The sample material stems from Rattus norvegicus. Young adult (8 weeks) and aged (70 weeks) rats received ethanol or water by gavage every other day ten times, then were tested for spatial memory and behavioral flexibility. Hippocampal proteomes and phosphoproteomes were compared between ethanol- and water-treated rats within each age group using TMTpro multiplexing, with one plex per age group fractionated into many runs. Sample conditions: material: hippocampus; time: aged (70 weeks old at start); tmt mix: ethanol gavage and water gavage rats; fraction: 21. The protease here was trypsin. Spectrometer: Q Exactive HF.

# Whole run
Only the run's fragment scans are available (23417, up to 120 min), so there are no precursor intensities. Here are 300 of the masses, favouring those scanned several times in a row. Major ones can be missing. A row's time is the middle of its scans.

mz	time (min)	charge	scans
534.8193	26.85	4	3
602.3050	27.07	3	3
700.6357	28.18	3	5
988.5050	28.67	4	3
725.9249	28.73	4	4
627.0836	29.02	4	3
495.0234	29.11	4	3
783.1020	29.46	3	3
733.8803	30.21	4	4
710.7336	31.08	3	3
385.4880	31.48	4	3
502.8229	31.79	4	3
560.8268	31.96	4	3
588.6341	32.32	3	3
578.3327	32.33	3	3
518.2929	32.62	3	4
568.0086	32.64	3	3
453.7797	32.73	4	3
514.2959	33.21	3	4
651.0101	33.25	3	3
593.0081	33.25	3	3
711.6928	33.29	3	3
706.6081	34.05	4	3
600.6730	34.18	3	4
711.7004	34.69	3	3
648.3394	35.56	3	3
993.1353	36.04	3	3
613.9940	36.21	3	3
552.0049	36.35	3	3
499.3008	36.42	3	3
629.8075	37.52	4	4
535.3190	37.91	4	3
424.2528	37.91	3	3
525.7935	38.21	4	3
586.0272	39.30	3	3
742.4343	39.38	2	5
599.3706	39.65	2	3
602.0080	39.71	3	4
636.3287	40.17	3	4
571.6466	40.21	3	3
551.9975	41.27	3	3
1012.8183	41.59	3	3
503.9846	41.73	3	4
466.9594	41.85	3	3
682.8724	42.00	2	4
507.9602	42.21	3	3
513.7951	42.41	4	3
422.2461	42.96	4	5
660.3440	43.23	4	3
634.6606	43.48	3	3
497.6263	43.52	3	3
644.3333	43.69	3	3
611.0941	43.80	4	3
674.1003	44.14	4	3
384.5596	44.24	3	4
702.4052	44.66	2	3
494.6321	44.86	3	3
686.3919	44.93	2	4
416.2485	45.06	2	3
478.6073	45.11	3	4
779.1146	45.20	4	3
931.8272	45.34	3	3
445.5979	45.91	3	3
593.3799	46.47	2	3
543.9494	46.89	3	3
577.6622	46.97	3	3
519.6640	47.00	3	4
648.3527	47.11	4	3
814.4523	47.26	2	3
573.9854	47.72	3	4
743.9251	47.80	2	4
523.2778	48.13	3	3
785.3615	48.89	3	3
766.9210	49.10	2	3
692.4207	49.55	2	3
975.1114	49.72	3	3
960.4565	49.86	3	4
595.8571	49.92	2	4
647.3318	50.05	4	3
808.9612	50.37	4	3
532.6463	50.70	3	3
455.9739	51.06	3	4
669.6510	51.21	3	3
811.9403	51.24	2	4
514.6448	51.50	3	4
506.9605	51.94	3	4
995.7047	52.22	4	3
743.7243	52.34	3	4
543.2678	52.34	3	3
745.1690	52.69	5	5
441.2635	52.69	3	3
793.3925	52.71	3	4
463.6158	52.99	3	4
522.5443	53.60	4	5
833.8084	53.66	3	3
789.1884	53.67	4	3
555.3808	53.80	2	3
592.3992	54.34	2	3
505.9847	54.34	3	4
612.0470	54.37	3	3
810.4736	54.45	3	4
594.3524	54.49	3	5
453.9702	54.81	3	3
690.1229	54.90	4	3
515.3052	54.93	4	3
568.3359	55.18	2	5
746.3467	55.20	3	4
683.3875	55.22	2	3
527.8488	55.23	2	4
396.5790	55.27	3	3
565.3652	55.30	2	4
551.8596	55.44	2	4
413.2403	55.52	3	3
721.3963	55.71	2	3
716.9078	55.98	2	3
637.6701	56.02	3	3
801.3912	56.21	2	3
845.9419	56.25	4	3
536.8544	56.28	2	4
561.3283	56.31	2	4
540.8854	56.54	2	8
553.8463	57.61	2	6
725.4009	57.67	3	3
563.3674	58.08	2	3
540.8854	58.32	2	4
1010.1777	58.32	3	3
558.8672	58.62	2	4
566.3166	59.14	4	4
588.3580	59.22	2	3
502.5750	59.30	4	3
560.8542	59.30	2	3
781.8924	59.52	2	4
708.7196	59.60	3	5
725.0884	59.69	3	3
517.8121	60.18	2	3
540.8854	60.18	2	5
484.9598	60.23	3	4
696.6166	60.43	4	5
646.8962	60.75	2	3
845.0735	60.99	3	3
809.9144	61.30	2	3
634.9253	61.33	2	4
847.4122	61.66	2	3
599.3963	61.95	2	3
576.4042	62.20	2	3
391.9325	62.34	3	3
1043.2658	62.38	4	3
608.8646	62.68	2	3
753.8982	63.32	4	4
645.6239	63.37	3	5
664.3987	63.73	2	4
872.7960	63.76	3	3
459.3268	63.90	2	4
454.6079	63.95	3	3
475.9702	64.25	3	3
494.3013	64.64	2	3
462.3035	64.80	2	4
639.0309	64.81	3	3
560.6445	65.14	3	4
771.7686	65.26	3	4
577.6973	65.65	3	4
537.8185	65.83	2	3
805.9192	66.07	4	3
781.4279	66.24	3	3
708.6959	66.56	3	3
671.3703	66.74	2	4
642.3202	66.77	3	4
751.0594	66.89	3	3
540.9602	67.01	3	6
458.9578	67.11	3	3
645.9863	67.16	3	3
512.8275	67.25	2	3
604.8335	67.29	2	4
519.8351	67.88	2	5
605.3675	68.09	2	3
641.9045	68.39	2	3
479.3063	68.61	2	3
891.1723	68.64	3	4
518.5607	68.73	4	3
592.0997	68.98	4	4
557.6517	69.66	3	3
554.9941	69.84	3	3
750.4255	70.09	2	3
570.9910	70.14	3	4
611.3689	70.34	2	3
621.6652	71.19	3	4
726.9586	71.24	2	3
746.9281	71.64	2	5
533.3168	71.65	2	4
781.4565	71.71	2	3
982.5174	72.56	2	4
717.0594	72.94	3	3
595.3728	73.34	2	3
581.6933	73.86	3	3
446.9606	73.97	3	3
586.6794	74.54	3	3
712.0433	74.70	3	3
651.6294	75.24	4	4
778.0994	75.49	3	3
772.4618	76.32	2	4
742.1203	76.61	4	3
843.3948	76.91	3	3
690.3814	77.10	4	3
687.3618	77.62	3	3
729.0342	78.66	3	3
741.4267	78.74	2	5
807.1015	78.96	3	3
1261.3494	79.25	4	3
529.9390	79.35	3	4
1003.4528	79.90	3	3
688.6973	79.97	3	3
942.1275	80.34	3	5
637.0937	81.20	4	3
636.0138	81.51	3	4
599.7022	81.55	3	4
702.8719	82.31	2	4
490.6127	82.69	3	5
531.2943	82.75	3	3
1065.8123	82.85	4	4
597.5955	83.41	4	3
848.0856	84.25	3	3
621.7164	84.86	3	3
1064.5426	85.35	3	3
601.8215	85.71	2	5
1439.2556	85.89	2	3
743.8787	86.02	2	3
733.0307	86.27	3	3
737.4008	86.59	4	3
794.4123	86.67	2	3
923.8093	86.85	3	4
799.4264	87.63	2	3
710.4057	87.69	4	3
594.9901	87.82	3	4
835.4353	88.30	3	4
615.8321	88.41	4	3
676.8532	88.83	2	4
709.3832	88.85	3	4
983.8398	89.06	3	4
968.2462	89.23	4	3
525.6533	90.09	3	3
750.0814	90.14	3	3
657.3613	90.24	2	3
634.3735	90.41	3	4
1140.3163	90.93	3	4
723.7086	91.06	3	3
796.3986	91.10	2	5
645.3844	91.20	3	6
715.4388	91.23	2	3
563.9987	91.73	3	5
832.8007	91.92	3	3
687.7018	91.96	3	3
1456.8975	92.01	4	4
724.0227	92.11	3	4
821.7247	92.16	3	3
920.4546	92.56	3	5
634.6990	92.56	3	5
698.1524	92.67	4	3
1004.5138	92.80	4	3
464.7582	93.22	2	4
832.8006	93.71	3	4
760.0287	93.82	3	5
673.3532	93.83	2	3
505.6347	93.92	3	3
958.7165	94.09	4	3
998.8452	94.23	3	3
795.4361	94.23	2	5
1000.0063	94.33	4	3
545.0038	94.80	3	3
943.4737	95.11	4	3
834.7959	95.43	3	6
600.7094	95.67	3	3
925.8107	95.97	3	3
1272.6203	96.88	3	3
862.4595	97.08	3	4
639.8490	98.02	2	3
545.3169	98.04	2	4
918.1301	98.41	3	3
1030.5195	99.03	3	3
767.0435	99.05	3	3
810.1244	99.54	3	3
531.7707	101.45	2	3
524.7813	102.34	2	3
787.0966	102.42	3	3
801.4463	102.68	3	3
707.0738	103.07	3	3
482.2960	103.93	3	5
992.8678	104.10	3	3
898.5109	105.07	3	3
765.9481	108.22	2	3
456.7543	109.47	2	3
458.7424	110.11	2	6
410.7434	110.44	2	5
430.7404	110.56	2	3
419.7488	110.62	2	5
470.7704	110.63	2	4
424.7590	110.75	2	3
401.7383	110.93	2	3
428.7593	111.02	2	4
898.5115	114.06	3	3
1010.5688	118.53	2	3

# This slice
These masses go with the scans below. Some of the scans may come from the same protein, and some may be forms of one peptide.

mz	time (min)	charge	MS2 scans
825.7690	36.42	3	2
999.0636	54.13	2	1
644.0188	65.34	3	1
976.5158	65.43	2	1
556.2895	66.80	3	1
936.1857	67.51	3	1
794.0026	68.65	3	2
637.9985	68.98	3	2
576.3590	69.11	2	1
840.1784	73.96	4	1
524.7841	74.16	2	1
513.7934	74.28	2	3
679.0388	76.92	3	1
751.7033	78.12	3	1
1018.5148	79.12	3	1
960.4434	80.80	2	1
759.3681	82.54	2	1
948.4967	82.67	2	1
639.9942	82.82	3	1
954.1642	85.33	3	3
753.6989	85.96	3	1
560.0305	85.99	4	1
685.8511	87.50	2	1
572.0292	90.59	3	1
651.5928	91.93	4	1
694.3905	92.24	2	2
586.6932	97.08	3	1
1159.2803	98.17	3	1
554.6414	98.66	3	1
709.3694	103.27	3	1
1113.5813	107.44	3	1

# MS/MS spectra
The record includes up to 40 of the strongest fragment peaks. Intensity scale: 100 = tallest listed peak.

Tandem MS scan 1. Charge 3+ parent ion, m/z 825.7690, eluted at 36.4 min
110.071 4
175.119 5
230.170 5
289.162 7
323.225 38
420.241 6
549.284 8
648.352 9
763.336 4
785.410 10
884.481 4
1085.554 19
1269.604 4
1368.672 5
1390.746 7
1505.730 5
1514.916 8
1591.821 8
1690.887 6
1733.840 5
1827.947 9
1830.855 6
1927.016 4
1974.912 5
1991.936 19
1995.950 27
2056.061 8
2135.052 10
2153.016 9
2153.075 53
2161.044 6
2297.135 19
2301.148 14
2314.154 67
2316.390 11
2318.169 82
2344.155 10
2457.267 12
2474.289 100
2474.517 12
Call: [TMTpro]-DEVTM[Oxidation]K[TMTpro]EM[Oxidation]GRNQQLR
Match probability: 0.50
Runners-up: none of these, 0.50
Fragment annotation: 175.119 y1; 420.241 b1; 549.284 b2; 648.352 b3; 1085.554 b13-H2O 2+; 1827.947 y12; 1927.016 y13; 2056.061 y14

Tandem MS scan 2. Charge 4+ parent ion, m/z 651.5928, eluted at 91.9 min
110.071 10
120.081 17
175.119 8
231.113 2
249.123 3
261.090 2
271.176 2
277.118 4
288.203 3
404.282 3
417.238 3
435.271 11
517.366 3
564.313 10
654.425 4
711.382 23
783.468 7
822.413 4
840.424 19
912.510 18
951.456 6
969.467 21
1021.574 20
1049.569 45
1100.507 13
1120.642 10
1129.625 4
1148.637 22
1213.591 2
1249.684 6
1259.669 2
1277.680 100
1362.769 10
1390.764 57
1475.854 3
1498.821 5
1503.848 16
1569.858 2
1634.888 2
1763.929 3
Call: [TMTpro]-VLHEEHVELLMEEFEFLR
Match probability: 0.99
Fragment annotation: 110.071 immonium H; 120.081 immonium F; 175.119 y1; 249.123 internal EF-CO; 261.090 internal ME; 271.176 y2-NH3; 277.118 internal EF; 288.203 y2; 404.282 b1; 435.271 y3; 517.366 b2; 564.313 y4; 654.425 b3; 711.382 y5; 783.468 b4; 822.413 y6-H2O; 840.424 y6; 912.510 b5; 951.456 y7-H2O; 969.467 y7; 1021.574 a6; 1049.569 b6; 1100.507 y8; 1120.642 a7; 1148.637 b7; 1213.591 y9; 1249.684 a8; 1259.669 b8-H2O; 1277.680 b8; 1362.769 a9; 1390.764 b9; 1475.854 a10; 1503.848 b10; 1634.888 b11; 1763.929 b12

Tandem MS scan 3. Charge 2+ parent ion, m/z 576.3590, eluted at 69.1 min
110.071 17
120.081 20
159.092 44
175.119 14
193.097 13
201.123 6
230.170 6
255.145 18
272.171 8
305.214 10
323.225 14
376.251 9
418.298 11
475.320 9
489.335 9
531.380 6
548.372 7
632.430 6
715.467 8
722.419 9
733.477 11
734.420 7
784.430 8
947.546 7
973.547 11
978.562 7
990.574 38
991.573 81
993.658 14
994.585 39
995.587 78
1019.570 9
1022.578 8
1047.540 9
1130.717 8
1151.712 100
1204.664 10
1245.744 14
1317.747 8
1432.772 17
Call: [TMTpro]-LLTTPFR
Match probability: 0.80
Runners-up: [TMTpro]-LLTTFPR, 0.10
Fragment annotation (top candidate): 120.081 immonium F; 175.119 y1; 305.214 intact tag; 418.298 b1; 531.380 b2; 632.430 b3; 715.467 b4-H2O; 733.477 b4; 734.420 y6; 1151.712 parent

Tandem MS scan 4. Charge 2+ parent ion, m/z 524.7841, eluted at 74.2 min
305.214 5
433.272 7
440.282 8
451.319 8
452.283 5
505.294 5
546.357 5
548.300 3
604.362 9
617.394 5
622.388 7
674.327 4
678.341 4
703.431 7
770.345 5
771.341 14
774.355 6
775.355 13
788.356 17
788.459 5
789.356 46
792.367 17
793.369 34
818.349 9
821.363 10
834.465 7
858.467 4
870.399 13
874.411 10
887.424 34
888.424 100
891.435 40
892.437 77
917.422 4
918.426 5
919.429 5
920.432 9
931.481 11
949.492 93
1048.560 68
Call: unidentified

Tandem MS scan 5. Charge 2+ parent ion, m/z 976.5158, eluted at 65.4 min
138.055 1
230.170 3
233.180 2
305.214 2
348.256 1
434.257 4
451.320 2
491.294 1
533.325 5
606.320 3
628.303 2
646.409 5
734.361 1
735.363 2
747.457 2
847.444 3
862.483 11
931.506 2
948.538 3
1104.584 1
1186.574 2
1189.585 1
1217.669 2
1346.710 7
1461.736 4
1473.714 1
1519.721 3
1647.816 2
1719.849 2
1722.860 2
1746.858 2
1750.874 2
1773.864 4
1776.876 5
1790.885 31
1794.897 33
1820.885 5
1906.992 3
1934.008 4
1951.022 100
Call: [TMTpro]-WDELETTTQAK[TMTpro] with a sodium ion in place of a proton (+21.982 Da); the site is not settled
Match probability: 0.40
Runners-up: none of these, 0.60
Fragment annotation: 305.214 intact tag; 451.320 y1; 491.294 b1; 606.320 b2; 735.363 b3; 1104.584 y7; 1217.669 y8; 1346.710 y9; 1461.736 y10

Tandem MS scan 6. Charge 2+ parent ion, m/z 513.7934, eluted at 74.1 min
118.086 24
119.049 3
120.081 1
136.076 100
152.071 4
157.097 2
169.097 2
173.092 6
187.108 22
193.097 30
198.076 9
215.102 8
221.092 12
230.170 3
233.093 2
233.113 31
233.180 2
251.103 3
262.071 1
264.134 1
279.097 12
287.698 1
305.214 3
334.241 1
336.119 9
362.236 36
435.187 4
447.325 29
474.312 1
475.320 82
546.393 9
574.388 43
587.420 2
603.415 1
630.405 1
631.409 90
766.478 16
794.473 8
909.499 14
Call: [TMTpro]-GIVGYDV
Match probability: 0.99
Fragment annotation: 118.086 y1; 136.076 immonium Y; 157.097 internal VG; 193.097 internal GY-CO; 215.102 y2-H2O; 221.092 internal GY; 233.113 y2; 251.103 internal YD-CO; 279.097 internal YD; 305.214 intact tag; 334.241 a1; 336.119 internal GYD; 362.236 b1; 435.187 y4-H2O; 447.325 a2; 475.320 b2; 546.393 a3; 574.388 b3; 603.415 a4; 631.409 b4; 766.478 a5; 794.473 b5; 909.499 b6

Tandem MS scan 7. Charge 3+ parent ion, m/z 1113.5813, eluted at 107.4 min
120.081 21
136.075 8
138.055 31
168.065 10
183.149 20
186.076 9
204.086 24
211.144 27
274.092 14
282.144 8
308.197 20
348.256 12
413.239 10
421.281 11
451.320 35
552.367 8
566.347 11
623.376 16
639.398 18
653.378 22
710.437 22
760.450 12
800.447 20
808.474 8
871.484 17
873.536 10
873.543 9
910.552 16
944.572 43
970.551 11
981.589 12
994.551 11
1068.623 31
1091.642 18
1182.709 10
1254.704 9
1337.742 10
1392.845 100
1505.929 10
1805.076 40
Call: [TMTpro]-ALEAALAFYTMLSEAGAC[Carbamidomethyl]GLWVEEK[TMTpro]
Match probability: 0.90
Fragment annotation: 120.081 immonium F; 136.075 immonium Y; 348.256 a1; 451.320 y1; 760.450 b5; 808.474 y4; 873.536 b6; 944.572 b7; 994.551 y5; 1091.642 b8; 1254.704 b9; 1337.742 b10-H2O

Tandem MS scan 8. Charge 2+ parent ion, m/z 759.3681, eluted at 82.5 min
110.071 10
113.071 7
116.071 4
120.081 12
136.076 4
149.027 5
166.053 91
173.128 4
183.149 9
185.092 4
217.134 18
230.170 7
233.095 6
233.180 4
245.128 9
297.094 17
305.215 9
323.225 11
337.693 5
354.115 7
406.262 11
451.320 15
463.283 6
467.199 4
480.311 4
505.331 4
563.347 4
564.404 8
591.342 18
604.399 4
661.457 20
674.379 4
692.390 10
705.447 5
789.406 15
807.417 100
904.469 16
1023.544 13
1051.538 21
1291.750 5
Call: [TMTpro]-TGQTDPFLGMM[Oxidation]
Match probability: 0.98
Fragment annotation: 120.081 immonium F; 166.053 y1; 217.134 internal PF-CO; 233.095 y2-CH4SO; 245.128 internal PF; 297.094 y2; 305.215 intact tag; 354.115 y3; 406.262 b1; 463.283 b2; 467.199 y4; 563.347 a3; 591.342 b3; 674.379 b4-H2O; 692.390 b4; 789.406 b5-H2O; 807.417 b5; 904.469 b6; 1023.544 a7; 1051.538 b7

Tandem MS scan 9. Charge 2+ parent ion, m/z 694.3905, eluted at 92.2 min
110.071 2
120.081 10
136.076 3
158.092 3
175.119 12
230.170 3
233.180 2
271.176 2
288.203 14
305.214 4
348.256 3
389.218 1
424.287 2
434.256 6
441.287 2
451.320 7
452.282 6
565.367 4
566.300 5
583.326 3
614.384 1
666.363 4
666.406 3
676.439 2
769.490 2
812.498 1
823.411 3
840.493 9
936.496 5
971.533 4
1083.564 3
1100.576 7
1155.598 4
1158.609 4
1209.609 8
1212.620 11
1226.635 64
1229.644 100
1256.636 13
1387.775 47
Call: [TMTpro]-FLQFMELR
Match probability: 0.99
Fragment annotation: 120.081 immonium F; 158.092 y1-NH3; 175.119 y1; 271.176 y2-NH3; 288.203 y2; 305.214 intact tag; 389.218 internal LQF; 424.287 a1; 452.282 b1; 565.367 b2; 812.498 a4; 823.411 y6; 840.493 b4; 936.496 y7; 971.533 b5; 1100.576 b6; 1387.775 parent

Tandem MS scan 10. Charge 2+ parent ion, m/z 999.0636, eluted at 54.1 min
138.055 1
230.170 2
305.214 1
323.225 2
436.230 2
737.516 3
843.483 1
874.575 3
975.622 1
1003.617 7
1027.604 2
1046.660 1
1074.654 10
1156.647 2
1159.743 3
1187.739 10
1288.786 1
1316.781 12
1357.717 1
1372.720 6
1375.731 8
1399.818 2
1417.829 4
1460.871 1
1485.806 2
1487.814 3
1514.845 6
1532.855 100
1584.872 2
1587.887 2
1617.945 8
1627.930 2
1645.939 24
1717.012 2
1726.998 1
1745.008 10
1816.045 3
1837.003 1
Call: [TMTpro]-K[TMTpro]HEAIETDIVAY
Match probability: 0.99
Fragment annotation: 305.214 intact tag; 737.516 b1; 874.575 b2; 975.622 a3; 1003.617 b3; 1046.660 a4; 1074.654 b4; 1159.743 a5; 1187.739 b5; 1288.786 a6; 1316.781 b6; 1399.818 b7-H2O; 1417.829 b7; 1514.845 b8-H2O; 1532.855 b8; 1617.945 a9; 1627.930 b9-H2O; 1645.939 b9; 1717.012 a10; 1726.998 b10-H2O; 1745.008 b10; 1816.045 b11

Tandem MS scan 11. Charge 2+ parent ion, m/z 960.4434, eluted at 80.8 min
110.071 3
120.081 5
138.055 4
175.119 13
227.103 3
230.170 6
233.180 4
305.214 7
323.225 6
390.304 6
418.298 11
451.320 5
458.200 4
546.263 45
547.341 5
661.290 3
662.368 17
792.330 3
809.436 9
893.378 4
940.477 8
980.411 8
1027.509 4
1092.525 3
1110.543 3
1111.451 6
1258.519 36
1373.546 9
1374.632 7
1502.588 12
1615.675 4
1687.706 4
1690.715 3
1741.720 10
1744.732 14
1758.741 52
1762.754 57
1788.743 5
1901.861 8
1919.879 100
Call: [TMTpro]-LEDFMSTMDANGER
Match probability: 0.99
Fragment annotation: 120.081 immonium F; 175.119 y1; 305.214 intact tag; 390.304 a1; 418.298 b1; 458.200 y4-NH3; 546.263 y5; 547.341 b2; 661.290 y6; 662.368 b3; 792.330 y7; 809.436 b4; 893.378 y8; 940.477 b5; 980.411 y9; 1027.509 b6; 1110.543 b7-H2O; 1111.451 y10; 1258.519 y11; 1373.546 y12; 1374.632 b9; 1502.588 y13; 1919.879 parent

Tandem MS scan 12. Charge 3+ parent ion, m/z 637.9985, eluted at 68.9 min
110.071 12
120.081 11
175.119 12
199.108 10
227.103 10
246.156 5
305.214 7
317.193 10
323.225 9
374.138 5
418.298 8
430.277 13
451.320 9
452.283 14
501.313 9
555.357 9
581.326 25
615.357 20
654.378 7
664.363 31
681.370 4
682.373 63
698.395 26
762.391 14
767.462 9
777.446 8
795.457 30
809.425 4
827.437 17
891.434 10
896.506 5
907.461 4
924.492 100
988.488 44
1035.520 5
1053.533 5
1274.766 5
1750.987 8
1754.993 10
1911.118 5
Call: [TMTpro]-FETLEPEM[Oxidation]NALAAR
Match probability: 0.99
Fragment annotation: 120.081 immonium F; 175.119 y1; 199.108 internal EP-CO; 227.103 internal EP; 246.156 y2; 305.214 intact tag; 317.193 y3; 374.138 internal PEM[Oxidation]; 430.277 y4; 452.283 b1; 501.313 y5; 581.326 b2; 615.357 y6; 654.378 a3; 664.363 b3-H2O; 682.373 b3; 698.395 y7-CH4SO; 762.391 y7; 767.462 a4; 777.446 b4-H2O; 795.457 b4; 827.437 y8-CH4SO; 891.434 y8; 896.506 a5; 924.492 b5; 988.488 y9; 1053.533 y10-CH4SO

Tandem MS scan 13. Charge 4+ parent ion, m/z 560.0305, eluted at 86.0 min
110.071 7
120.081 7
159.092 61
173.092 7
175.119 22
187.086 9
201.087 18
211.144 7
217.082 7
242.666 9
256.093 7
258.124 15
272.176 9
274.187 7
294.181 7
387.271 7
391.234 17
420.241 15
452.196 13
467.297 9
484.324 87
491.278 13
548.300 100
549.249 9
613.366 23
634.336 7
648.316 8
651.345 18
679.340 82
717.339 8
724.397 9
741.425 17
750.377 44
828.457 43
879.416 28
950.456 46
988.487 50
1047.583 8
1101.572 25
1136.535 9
Call: [TMTpro]-DAGMAEAWLC[Carbamidomethyl]SQEPLVR
Match probability: 0.99
Fragment annotation: 159.092 immonium W; 173.092 internal AE-CO; 175.119 y1; 201.087 internal AE; 211.144 internal PL; 242.666 y4 2+; 258.124 internal AW; 274.187 y2; 387.271 y3; 420.241 b1; 467.297 y4-NH3; 484.324 y4; 491.278 b2; 548.300 b3; 613.366 y5; 651.345 a4; 679.340 b4; 724.397 y6-NH3; 741.425 y6; 750.377 b5; 828.457 y7; 879.416 b6; 950.456 b7; 988.487 y8; 1101.572 y9; 1136.535 b8

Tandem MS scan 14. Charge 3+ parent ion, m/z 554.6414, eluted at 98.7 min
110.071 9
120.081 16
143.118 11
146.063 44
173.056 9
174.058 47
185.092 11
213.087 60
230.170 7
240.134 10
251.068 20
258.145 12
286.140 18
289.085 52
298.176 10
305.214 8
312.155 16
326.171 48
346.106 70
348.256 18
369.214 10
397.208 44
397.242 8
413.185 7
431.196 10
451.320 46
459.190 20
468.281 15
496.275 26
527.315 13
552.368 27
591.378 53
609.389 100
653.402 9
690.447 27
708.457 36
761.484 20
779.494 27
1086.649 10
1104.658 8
Call: [Acetyl]-MDGIVPDIAVGTK[TMTpro]
Match probability: 0.99
Fragment annotation: 146.063 a1; 173.056 internal DG; 174.058 b1; 185.092 internal PD-CO; 213.087 internal PD; 240.134 internal VGT-H2O; 258.145 internal VGT; 286.140 internal DGI; 289.085 b2; 305.214 intact tag; 312.155 internal VPD; 326.171 internal PDI; 346.106 b3; 397.208 internal PDIA; 431.196 a4; 451.320 y1; 459.190 b4; 496.275 internal PDIAV; 552.368 y2; 591.378 y3-H2O; 609.389 y3; 690.447 y4-H2O; 708.457 y4; 761.484 y5-H2O; 779.494 y5; 1086.649 y8-H2O; 1104.658 y8

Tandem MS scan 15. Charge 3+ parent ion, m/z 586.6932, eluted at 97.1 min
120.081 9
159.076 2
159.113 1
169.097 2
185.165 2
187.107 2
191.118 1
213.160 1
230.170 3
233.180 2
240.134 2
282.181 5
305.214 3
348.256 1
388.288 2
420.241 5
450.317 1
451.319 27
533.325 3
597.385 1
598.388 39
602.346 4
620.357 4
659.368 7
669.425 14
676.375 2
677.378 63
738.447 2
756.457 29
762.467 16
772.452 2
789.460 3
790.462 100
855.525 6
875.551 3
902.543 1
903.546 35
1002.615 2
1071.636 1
Call: [TMTpro]-DLSGLLVSAFK[TMTpro]
Match probability: 0.99
Fragment annotation: 120.081 immonium F; 159.076 internal SA; 159.113 internal VS-CO; 169.097 internal VS-H2O; 185.165 internal LV-CO; 187.107 internal VS; 213.160 internal LV; 305.214 intact tag; 420.241 b1; 451.319 y1; 533.325 b2; 598.388 y2; 602.346 b3-H2O; 620.357 b3; 659.368 b4-H2O; 669.425 y3; 677.378 b4; 738.447 y4-H2O; 756.457 y4; 762.467 a5; 772.452 b5-H2O; 790.462 b5; 855.525 y5; 875.551 a6; 903.546 b6; 1002.615 b7; 1071.636 b8-H2O

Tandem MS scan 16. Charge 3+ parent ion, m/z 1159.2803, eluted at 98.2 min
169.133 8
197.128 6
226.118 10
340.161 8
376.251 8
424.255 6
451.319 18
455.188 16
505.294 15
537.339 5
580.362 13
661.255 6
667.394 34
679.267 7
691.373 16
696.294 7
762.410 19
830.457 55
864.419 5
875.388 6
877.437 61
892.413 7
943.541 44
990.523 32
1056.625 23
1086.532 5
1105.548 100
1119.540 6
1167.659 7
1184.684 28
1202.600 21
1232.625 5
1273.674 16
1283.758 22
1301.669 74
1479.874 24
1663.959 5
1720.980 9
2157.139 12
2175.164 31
Call: [TMTpro]-AEWADIDPVPQNDGPSPVVQIIYSEK[TMTpro]
Match probability: 0.99
Fragment annotation: 169.133 internal PV-CO; 197.128 internal PV; 226.118 internal PQ; 340.161 internal PQN; 376.251 b1; 424.255 internal PVVQ; 451.319 y1; 455.188 internal PQND; 505.294 b2; 537.339 internal PVVQI; 580.362 y2; 667.394 y3; 691.373 b3; 762.410 b4; 830.457 y4; 877.437 b5; 943.541 y5; 990.523 b6; 1056.625 y6; 1105.548 b7; 1167.659 y7-NH3; 1184.684 y7; 1202.600 b8; 1273.674 a9; 1283.758 y8; 1301.669 b9; 1479.874 y10; 1663.959 y12; 1720.980 y13; 2157.139 y17-H2O; 2175.164 y17

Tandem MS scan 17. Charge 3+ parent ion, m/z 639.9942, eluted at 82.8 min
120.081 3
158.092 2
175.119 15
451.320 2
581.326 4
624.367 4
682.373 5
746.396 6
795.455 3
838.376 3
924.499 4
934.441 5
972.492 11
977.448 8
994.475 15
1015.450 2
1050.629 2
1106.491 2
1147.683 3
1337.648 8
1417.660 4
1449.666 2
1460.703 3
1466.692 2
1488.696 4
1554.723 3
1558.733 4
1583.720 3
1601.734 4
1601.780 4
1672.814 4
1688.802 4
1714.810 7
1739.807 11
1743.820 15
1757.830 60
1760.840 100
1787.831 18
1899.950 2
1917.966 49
Compared with scan 12, this peptide measures about 5.99 Da heavier. The peaks in common include scan 12's b2, b3, b4, b5 and y1. Shifted by that mass: that scan's y9 to 994.475.
Call: [TMTpro]-FETLEPEMNALAAR, carrying a sodium ion in place of a proton (+21.982 Da) at an undetermined site
Match probability: 0.90
Fragment annotation: 120.081 immonium F; 158.092 y1-NH3; 175.119 y1; 581.326 b2; 682.373 b3; 746.396 y7; 795.455 b4; 924.499 b5; 977.448 y9-NH3; 994.475 y9; 1106.491 y10-NH3; 1337.648 y12; 1417.660 b9; 1449.666 y13-NH3; 1460.703 a10; 1466.692 y13; 1488.696 b10; 1601.780 b11; 1672.814 b12; 1917.966 parent

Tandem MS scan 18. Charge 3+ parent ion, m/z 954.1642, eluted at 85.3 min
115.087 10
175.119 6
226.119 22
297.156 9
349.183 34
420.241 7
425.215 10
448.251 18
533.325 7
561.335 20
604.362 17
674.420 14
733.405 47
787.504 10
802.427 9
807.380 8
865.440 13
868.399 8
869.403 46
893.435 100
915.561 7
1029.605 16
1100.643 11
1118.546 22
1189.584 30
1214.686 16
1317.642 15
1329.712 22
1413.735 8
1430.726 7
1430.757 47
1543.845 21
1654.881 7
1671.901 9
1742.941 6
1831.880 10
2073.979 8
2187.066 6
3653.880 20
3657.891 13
Call: [TMTpro]-DLAEC[Carbamidomethyl]PQAQLTDNANQLLLVSSR
Match probability: 0.99
Fragment annotation: 175.119 y1; 226.119 internal PQ; 297.156 internal PQA; 349.183 y3; 420.241 b1; 425.215 internal PQAQ; 448.251 y4; 533.325 b2; 561.335 y5; 604.362 b3; 674.420 y6; 733.405 b4; 787.504 y7; 865.440 a5; 893.435 b5; 915.561 y8; 1029.605 y9; 1100.643 y10; 1118.546 b7; 1189.584 b8; 1214.686 y11; 1317.642 b9; 1329.712 y12; 1413.735 y13-NH3; 1430.726 b10; 1430.757 y13; 1543.845 y14; 1654.881 y15-NH3; 1671.901 y15; 1742.941 y16; 1831.880 b14; 2073.979 b16; 2187.066 b17

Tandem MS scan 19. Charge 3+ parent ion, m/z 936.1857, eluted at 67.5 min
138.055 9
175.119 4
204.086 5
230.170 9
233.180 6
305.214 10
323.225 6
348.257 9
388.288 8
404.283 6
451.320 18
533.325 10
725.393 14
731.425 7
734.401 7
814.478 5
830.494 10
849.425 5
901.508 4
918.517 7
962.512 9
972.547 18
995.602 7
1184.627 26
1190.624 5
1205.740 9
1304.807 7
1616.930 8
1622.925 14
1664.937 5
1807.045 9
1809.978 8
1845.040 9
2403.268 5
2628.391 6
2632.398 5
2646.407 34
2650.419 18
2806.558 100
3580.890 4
Call: [TMTpro]-VSQDLDVEK[TMTpro]PDASPTSLQLR
Match probability: 0.90
Fragment annotation: 175.119 y1; 305.214 intact tag; 404.283 b1; 734.401 b4; 814.478 y7; 901.508 y8; 962.512 b6; 972.547 y9; 1184.627 y11; 1190.624 b8; 1616.930 y12; 1622.925 b9; 1845.040 y14; 2403.268 y19; 2806.558 parent

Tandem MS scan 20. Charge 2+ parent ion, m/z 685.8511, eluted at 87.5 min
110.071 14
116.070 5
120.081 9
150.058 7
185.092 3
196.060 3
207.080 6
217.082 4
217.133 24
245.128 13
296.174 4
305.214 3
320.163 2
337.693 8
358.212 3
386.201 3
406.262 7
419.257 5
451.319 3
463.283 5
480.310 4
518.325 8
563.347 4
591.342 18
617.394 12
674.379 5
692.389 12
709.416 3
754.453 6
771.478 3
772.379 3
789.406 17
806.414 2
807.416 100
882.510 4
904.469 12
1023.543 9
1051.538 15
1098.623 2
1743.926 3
Against scan 8, this peptide measures about 147.03 Da lighter. The peaks in common include that scan's b1, b2, b3, b4, b5, b6 and b7. Moved by the same mass: scan 8's y2 to 150.058 (y1 here), y3 to 207.080 (y2 here), y4 to 320.163 (y3 here).
Call: [TMTpro]-TGQTDPFLGM
Match probability: 0.99
Fragment annotation: 120.081 immonium F; 150.058 y1; 207.080 y2; 217.082 internal TD; 217.133 internal PF-CO; 245.128 internal PF; 305.214 intact tag; 320.163 y3; 358.212 internal PFL; 406.262 b1; 463.283 b2; 563.347 a3; 591.342 b3; 674.379 b4-H2O; 692.389 b4; 789.406 b5-H2O; 807.416 b5; 904.469 b6; 1023.543 a7; 1051.538 b7

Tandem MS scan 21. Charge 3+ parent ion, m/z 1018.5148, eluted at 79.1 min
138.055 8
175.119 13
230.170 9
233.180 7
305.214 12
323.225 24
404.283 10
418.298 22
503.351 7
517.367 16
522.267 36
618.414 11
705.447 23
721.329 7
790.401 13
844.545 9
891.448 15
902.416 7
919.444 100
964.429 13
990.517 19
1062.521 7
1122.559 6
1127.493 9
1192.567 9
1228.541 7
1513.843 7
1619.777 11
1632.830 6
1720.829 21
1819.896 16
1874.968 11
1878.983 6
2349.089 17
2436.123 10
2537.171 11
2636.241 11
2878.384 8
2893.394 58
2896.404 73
Call: no reliable match

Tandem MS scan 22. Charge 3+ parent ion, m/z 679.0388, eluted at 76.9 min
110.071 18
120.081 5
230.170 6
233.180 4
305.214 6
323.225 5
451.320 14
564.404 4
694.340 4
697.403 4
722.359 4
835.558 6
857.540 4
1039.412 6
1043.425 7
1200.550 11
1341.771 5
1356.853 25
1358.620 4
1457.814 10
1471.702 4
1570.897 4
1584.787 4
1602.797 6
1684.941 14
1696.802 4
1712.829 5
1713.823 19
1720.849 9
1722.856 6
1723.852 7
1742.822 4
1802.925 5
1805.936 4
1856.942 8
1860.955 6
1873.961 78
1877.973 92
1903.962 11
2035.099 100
Call: [TMTpro]-MEEQGLADASLLK[TMTpro], carrying a sodium ion in place of a proton (+21.982 Da) at an undetermined site
Match probability: 0.40
Runners-up: none of these, 0.60
Fragment annotation: 305.214 intact tag; 451.320 y1; 564.404 y2; 694.340 b3; 835.558 y5; 1200.550 b8; 1341.771 y10; 1358.620 b10; 1471.702 b11; 1584.787 b12; 2035.099 parent

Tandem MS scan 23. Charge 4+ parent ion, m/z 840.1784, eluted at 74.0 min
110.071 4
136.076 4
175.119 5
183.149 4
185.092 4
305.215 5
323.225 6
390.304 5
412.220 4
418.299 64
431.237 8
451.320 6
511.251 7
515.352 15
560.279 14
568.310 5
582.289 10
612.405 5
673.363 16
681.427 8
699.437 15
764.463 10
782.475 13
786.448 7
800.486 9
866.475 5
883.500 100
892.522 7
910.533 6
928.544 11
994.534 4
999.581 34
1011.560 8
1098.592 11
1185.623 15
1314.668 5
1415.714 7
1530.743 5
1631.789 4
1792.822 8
Call: [TMTpro]-LPPSTQAPSINGVC[Carbamidomethyl]TDTESSQPLLEQQR
Match probability: 0.99
Fragment annotation: 175.119 y1; 185.092 internal PS; 305.215 intact tag; 390.304 a1; 412.220 internal PSIN; 418.299 b1; 431.237 y3; 511.251 internal PPSTQ; 515.352 b2; 560.279 y4; 568.310 internal PSINGV; 582.289 internal PPSTQA; 612.405 b3; 673.363 y5; 681.427 b4-H2O; 699.437 b4; 782.475 b5-H2O; 786.448 y6; 800.486 b5; 866.475 y7-NH3; 883.500 y7; 910.533 b6-H2O; 928.544 b6; 994.534 y8-NH3; 999.581 b7; 1011.560 y8; 1098.592 y9; 1185.623 y10; 1314.668 y11; 1415.714 y12; 1530.743 y13; 1631.789 y14

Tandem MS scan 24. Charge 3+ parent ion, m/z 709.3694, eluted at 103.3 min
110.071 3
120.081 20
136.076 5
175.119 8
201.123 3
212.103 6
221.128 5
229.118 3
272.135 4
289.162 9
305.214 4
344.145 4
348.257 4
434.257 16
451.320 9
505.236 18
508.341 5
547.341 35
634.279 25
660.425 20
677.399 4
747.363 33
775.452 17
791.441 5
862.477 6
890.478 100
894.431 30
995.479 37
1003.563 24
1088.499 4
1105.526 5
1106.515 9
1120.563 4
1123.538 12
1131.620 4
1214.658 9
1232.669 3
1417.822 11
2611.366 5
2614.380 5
Call: [TMTpro]-ELLDDLQTFLESENR
Match probability: 0.99
Fragment annotation: 120.081 immonium F; 175.119 y1; 201.123 internal LD-CO; 229.118 internal LD; 272.135 y2-NH3; 289.162 y2; 305.214 intact tag; 344.145 internal LDD; 434.257 b1; 505.236 y4; 547.341 b2; 634.279 y5; 660.425 b3; 747.363 y6; 775.452 b4; 890.478 b5; 894.431 y7; 995.479 y8; 1003.563 b6; 1105.526 y9-H2O; 1106.515 y9-NH3; 1123.538 y9; 1131.620 b7; 1214.658 b8-H2O; 1232.669 b8

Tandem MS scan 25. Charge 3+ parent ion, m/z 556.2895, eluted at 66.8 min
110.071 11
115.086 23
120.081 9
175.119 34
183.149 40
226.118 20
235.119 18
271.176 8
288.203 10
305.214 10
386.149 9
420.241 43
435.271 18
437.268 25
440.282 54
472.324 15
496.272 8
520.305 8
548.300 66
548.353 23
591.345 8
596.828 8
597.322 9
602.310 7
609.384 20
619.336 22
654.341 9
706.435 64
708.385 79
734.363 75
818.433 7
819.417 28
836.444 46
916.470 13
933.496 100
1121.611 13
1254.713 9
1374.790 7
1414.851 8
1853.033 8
Call: [TMTpro]-DQADPQC[Carbamidomethyl]LFLR
Match probability: 0.99
Fragment annotation: 120.081 immonium F; 175.119 y1; 226.118 internal PQ; 271.176 y2-NH3; 288.203 y2; 305.214 intact tag; 386.149 internal PQC[Carbamidomethyl]; 420.241 b1; 435.271 y3; 520.305 a2; 548.300 b2; 548.353 y4; 591.345 a3; 602.310 b3-NH3; 619.336 b3; 708.385 y5; 734.363 b4; 819.417 y6-NH3; 836.444 y6; 916.470 y7-NH3; 933.496 y7

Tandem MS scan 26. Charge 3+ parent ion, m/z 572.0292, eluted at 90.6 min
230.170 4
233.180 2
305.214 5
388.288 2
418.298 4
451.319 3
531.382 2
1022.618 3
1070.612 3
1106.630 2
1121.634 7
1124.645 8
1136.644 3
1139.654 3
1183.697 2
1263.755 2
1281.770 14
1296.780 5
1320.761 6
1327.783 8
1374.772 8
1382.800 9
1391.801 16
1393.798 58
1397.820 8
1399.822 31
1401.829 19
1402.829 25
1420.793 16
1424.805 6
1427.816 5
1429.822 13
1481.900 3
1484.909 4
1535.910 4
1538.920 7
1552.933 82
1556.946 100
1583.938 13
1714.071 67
Call: [TMTpro]-LLLNLELQK[TMTpro] and a sodium ion in place of a proton (+21.982 Da), position not fixed by the fragments
Match probability: 0.40
Runners-up: none of these, 0.60
Fragment annotation: 305.214 intact tag; 418.298 b1; 451.319 y1; 531.382 b2; 1022.618 b6; 1070.612 y6; 1183.697 y7; 1263.755 b8; 1296.780 y8; 1714.071 parent

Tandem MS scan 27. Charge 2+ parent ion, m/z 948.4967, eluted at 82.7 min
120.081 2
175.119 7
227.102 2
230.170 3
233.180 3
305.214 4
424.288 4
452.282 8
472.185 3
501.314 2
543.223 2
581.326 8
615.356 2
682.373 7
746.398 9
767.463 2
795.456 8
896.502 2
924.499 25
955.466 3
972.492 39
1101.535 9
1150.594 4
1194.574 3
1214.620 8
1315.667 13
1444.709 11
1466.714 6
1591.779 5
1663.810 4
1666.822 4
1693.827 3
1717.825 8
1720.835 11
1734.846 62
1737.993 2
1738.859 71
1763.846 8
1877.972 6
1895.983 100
Relative to scan 12, the neutral mass is about 15.99 Da lighter. Shared peaks include scan 12's b1, b2, b3, b4, b5, y1, y5 and y6. Shifted by that mass: scan 12's y7 to 746.398, y9 to 972.492.
Call: [TMTpro]-FETLEPEMNALAAR
Match probability: 0.99
Fragment annotation: 120.081 immonium F; 175.119 y1; 305.214 intact tag; 424.288 a1; 452.282 b1; 472.185 internal PEMN; 501.314 y5; 543.223 internal PEMNA; 581.326 b2; 615.356 y6; 682.373 b3; 746.398 y7; 767.463 a4; 795.456 b4; 896.502 a5; 924.499 b5; 955.466 y9-NH3; 972.492 y9; 1101.535 y10; 1150.594 b7; 1214.620 y11; 1315.667 y12; 1444.709 y13; 1466.714 b10; 1895.983 parent

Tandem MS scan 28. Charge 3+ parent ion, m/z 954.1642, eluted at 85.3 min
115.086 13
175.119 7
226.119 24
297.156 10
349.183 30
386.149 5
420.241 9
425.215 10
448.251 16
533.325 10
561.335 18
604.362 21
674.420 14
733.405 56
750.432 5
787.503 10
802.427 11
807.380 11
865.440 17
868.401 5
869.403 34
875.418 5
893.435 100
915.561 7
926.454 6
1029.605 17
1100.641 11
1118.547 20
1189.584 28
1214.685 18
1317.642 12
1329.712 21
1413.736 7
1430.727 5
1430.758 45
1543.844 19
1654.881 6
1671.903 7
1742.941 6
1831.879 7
The same precursor as scan 18 and at about the same time. The peaks in common include that scan's y9, y10, y11, y12, y13, y14, y15 and y16.
Call: [TMTpro]-DLAEC[Carbamidomethyl]PQAQLTDNANQLLLVSSR
Match probability: 0.99
Fragment annotation: 175.119 y1; 226.119 internal PQ; 297.156 internal PQA; 349.183 y3; 386.149 internal C[Carbamidomethyl]PQ; 420.241 b1; 425.215 internal PQAQ; 448.251 y4; 533.325 b2; 561.335 y5; 604.362 b3; 674.420 y6; 733.405 b4; 787.503 y7; 865.440 a5; 875.418 b5-H2O; 893.435 b5; 915.561 y8; 1029.605 y9; 1100.641 y10; 1118.547 b7; 1189.584 b8; 1214.685 y11; 1317.642 b9; 1329.712 y12; 1413.736 y13-NH3; 1430.727 b10; 1430.758 y13; 1543.844 y14; 1654.881 y15-NH3; 1671.903 y15; 1742.941 y16; 1831.879 b14

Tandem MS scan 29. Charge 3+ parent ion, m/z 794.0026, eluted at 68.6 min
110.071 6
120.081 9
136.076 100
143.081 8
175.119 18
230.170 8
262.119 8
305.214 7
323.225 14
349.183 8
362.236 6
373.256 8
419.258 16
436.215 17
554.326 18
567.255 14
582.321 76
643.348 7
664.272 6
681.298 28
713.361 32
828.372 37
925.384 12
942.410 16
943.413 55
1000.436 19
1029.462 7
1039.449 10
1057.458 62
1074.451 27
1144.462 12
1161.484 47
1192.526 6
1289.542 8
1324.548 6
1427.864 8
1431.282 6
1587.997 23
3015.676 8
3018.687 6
Call: [TMTpro]-GGYMDDGGYSMNFNMSSSR
Match probability: 0.99
Fragment annotation: 120.081 immonium F; 136.076 immonium Y; 175.119 y1; 262.119 internal NF; 305.214 intact tag; 349.183 y3; 362.236 b1; 419.258 b2; 436.215 y4; 554.326 a3; 567.255 y5; 582.321 b3; 664.272 y6-NH3; 681.298 y6; 713.361 b4; 925.384 y8-NH3; 942.410 y8; 943.413 b6; 1000.436 b7; 1029.462 a8; 1039.449 b8-H2O; 1057.458 b8; 1289.542 b10-H2O

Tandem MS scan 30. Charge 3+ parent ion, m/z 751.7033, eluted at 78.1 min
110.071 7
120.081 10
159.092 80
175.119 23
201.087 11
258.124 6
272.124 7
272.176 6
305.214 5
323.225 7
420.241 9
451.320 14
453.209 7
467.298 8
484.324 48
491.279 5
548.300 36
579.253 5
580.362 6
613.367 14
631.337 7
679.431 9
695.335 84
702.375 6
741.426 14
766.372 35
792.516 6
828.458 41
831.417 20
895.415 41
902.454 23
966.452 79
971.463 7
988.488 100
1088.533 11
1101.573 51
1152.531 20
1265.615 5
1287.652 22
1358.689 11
Relative to scan 13, this peptide measures about 16.00 Da heavier. Recurring here: scan 13's b3, y1, y4, y5, y6, y7, y8 and y9. Moved by the same mass: that scan's b4 to 695.335, b5 to 766.372, b6 to 895.415, b7 to 966.452, b8 to 1152.531.
Call: [TMTpro]-DAGM[Oxidation]AEAWLC[Carbamidomethyl]SQEPLVR
Match probability: 0.99
Fragment annotation: 159.092 immonium W; 175.119 y1; 201.087 internal AE; 258.124 internal AW; 272.124 internal AEA; 305.214 intact tag; 420.241 b1; 467.298 y4-NH3; 484.324 y4; 491.279 b2; 548.300 b3; 613.367 y5; 631.337 b4-CH4SO; 695.335 b4; 702.375 b5-CH4SO; 741.426 y6; 766.372 b5; 828.458 y7; 831.417 b6-CH4SO; 895.415 b6; 902.454 b7-CH4SO; 966.452 b7; 971.463 y8-NH3; 988.488 y8; 1088.533 b8-CH4SO; 1101.573 y9; 1152.531 b8; 1265.615 b9; 1287.652 y10; 1358.689 y11

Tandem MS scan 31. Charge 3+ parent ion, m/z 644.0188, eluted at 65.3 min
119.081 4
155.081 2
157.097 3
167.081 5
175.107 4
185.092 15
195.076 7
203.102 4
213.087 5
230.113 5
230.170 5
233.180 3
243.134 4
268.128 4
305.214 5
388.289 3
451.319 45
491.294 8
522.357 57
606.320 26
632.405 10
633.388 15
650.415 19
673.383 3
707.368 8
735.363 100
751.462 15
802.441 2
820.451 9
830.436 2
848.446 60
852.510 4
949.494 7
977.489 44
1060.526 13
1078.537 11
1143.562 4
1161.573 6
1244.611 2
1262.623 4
Call: [TMTpro]-WDELETTTQAK[TMTpro]
Match probability: 0.99
Fragment annotation: 175.107 internal TT-CO; 185.092 internal TT-H2O; 203.102 internal TT; 230.113 internal TQ; 243.134 internal EL; 305.214 intact tag; 451.319 y1; 491.294 b1; 522.357 y2; 606.320 b2; 632.405 y3-H2O; 633.388 y3-NH3; 650.415 y3; 707.368 a3; 735.363 b3; 751.462 y4; 820.451 a4; 830.436 b4-H2O; 848.446 b4; 852.510 y5; 949.494 a5; 977.489 b5; 1060.526 b6-H2O; 1078.537 b6; 1161.573 b7-H2O; 1262.623 b8-H2O

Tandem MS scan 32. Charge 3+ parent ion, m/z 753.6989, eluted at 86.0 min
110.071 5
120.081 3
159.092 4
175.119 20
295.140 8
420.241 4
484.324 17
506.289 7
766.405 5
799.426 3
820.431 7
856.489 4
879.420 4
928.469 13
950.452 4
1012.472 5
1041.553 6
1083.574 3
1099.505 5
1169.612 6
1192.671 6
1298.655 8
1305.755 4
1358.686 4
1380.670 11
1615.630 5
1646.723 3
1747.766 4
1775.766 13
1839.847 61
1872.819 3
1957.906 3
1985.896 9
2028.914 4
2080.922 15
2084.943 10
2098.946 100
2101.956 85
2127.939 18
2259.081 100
Call: unknown

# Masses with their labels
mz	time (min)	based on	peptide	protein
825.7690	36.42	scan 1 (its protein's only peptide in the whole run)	[TMTpro]-DEVTM[Oxidation]K[TMTpro]EM[Oxidation]GRNQQLR (uncertain)	Fndc5, if the peptide is right (rests on one peptide)
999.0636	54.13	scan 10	[TMTpro]-K[TMTpro]HEAIETDIVAY	Sptbn2
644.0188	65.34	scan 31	[TMTpro]-WDELETTTQAK[TMTpro]	Sptbn2
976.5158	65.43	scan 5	[TMTpro]-WDELETTTQAK[TMTpro] with a sodium ion in place of a proton (+21.982 Da); the site is not settled (only a guess)	Sptbn2, if the peptide is right
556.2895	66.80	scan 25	[TMTpro]-DQADPQC[Carbamidomethyl]LFLR	Sptbn2
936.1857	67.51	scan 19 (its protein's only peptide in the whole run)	[TMTpro]-VSQDLDVEK[TMTpro]PDASPTSLQLR	Sash1 (rests on one peptide)
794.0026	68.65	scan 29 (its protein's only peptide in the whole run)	[TMTpro]-GGYMDDGGYSMNFNMSSSR	Rbmxl1 (or a close relative) (rests on one peptide)
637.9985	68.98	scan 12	[TMTpro]-FETLEPEM[Oxidation]NALAAR	Sptbn2
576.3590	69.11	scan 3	[TMTpro]-LLTTPFR (uncertain)	Plxnb3, if the peptide is right
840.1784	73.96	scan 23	[TMTpro]-LPPSTQAPSINGVC[Carbamidomethyl]TDTESSQPLLEQQR	Sptbn2
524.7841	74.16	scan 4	unknown	-
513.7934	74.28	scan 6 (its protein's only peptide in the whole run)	[TMTpro]-GIVGYDV	Atp5mg (rests on one peptide)
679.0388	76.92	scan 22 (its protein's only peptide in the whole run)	[TMTpro]-MEEQGLADASLLK[TMTpro] plus a sodium ion in place of a proton (+21.982 Da), site not determined (only a guess)	Atxn10, if the peptide is right (rests on one peptide)
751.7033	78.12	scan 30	[TMTpro]-DAGM[Oxidation]AEAWLC[Carbamidomethyl]SQEPLVR	Sptbn2
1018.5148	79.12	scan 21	unknown	-
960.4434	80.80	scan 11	[TMTpro]-LEDFMSTMDANGER	Sptbn2
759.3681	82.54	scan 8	[TMTpro]-TGQTDPFLGMM[Oxidation]	Sirt2
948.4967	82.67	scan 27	[TMTpro]-FETLEPEMNALAAR	Sptbn2
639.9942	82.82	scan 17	[TMTpro]-FETLEPEMNALAAR plus a sodium ion in place of a proton (+21.982 Da), site not determined	Sptbn2
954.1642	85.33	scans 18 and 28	[TMTpro]-DLAEC[Carbamidomethyl]PQAQLTDNANQLLLVSSR	Plxnb3
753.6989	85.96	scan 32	unknown	-
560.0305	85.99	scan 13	[TMTpro]-DAGMAEAWLC[Carbamidomethyl]SQEPLVR	Sptbn2
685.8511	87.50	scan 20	[TMTpro]-TGQTDPFLGM	Sirt2
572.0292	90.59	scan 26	[TMTpro]-LLLNLELQK[TMTpro] and a sodium ion in place of a proton (+21.982 Da), position not fixed by the fragments (only a guess)	Sptbn2, if the peptide is right
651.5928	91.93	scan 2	[TMTpro]-VLHEEHVELLMEEFEFLR	Blvra
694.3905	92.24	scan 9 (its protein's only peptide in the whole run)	[TMTpro]-FLQFMELR	Akap10 (rests on one peptide)
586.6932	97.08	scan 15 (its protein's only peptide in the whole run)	[TMTpro]-DLSGLLVSAFK[TMTpro]	Lyst (rests on one peptide)
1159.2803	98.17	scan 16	[TMTpro]-AEWADIDPVPQNDGPSPVVQIIYSEK[TMTpro]	Fnta
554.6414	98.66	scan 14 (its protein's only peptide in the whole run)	[Acetyl]-MDGIVPDIAVGTK[TMTpro]	Ptbp1 (rests on one peptide)
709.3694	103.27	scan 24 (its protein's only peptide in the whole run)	[TMTpro]-ELLDDLQTFLESENR	Pus10 (rests on one peptide)
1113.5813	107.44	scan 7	[TMTpro]-ALEAALAFYTMLSEAGAC[Carbamidomethyl]GLWVEEK[TMTpro]	Sptbn2

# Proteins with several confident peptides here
- Scans 7, 10, 11, 12, 13, 17, 23, 25, 27, 30 and 31: 8 peptides of Spectrin beta chain, non-erythrocytic 2 (Sptbn2, Q9QWN8). These scans cover residues 466-477, 847-871, 894-907, 1134-1144, 1214-1227, 1365-1375, 2021-2037 and 2130-2157 of its 2388 residues. Scans 5 and 26 may belong here too.
- Scans 8 and 20: 2 peptides of NAD-dependent protein deacetylase sirtuin-2 (Sirt2, Q5RJQ4). These scans cover residues 253-263 of its 350 residues.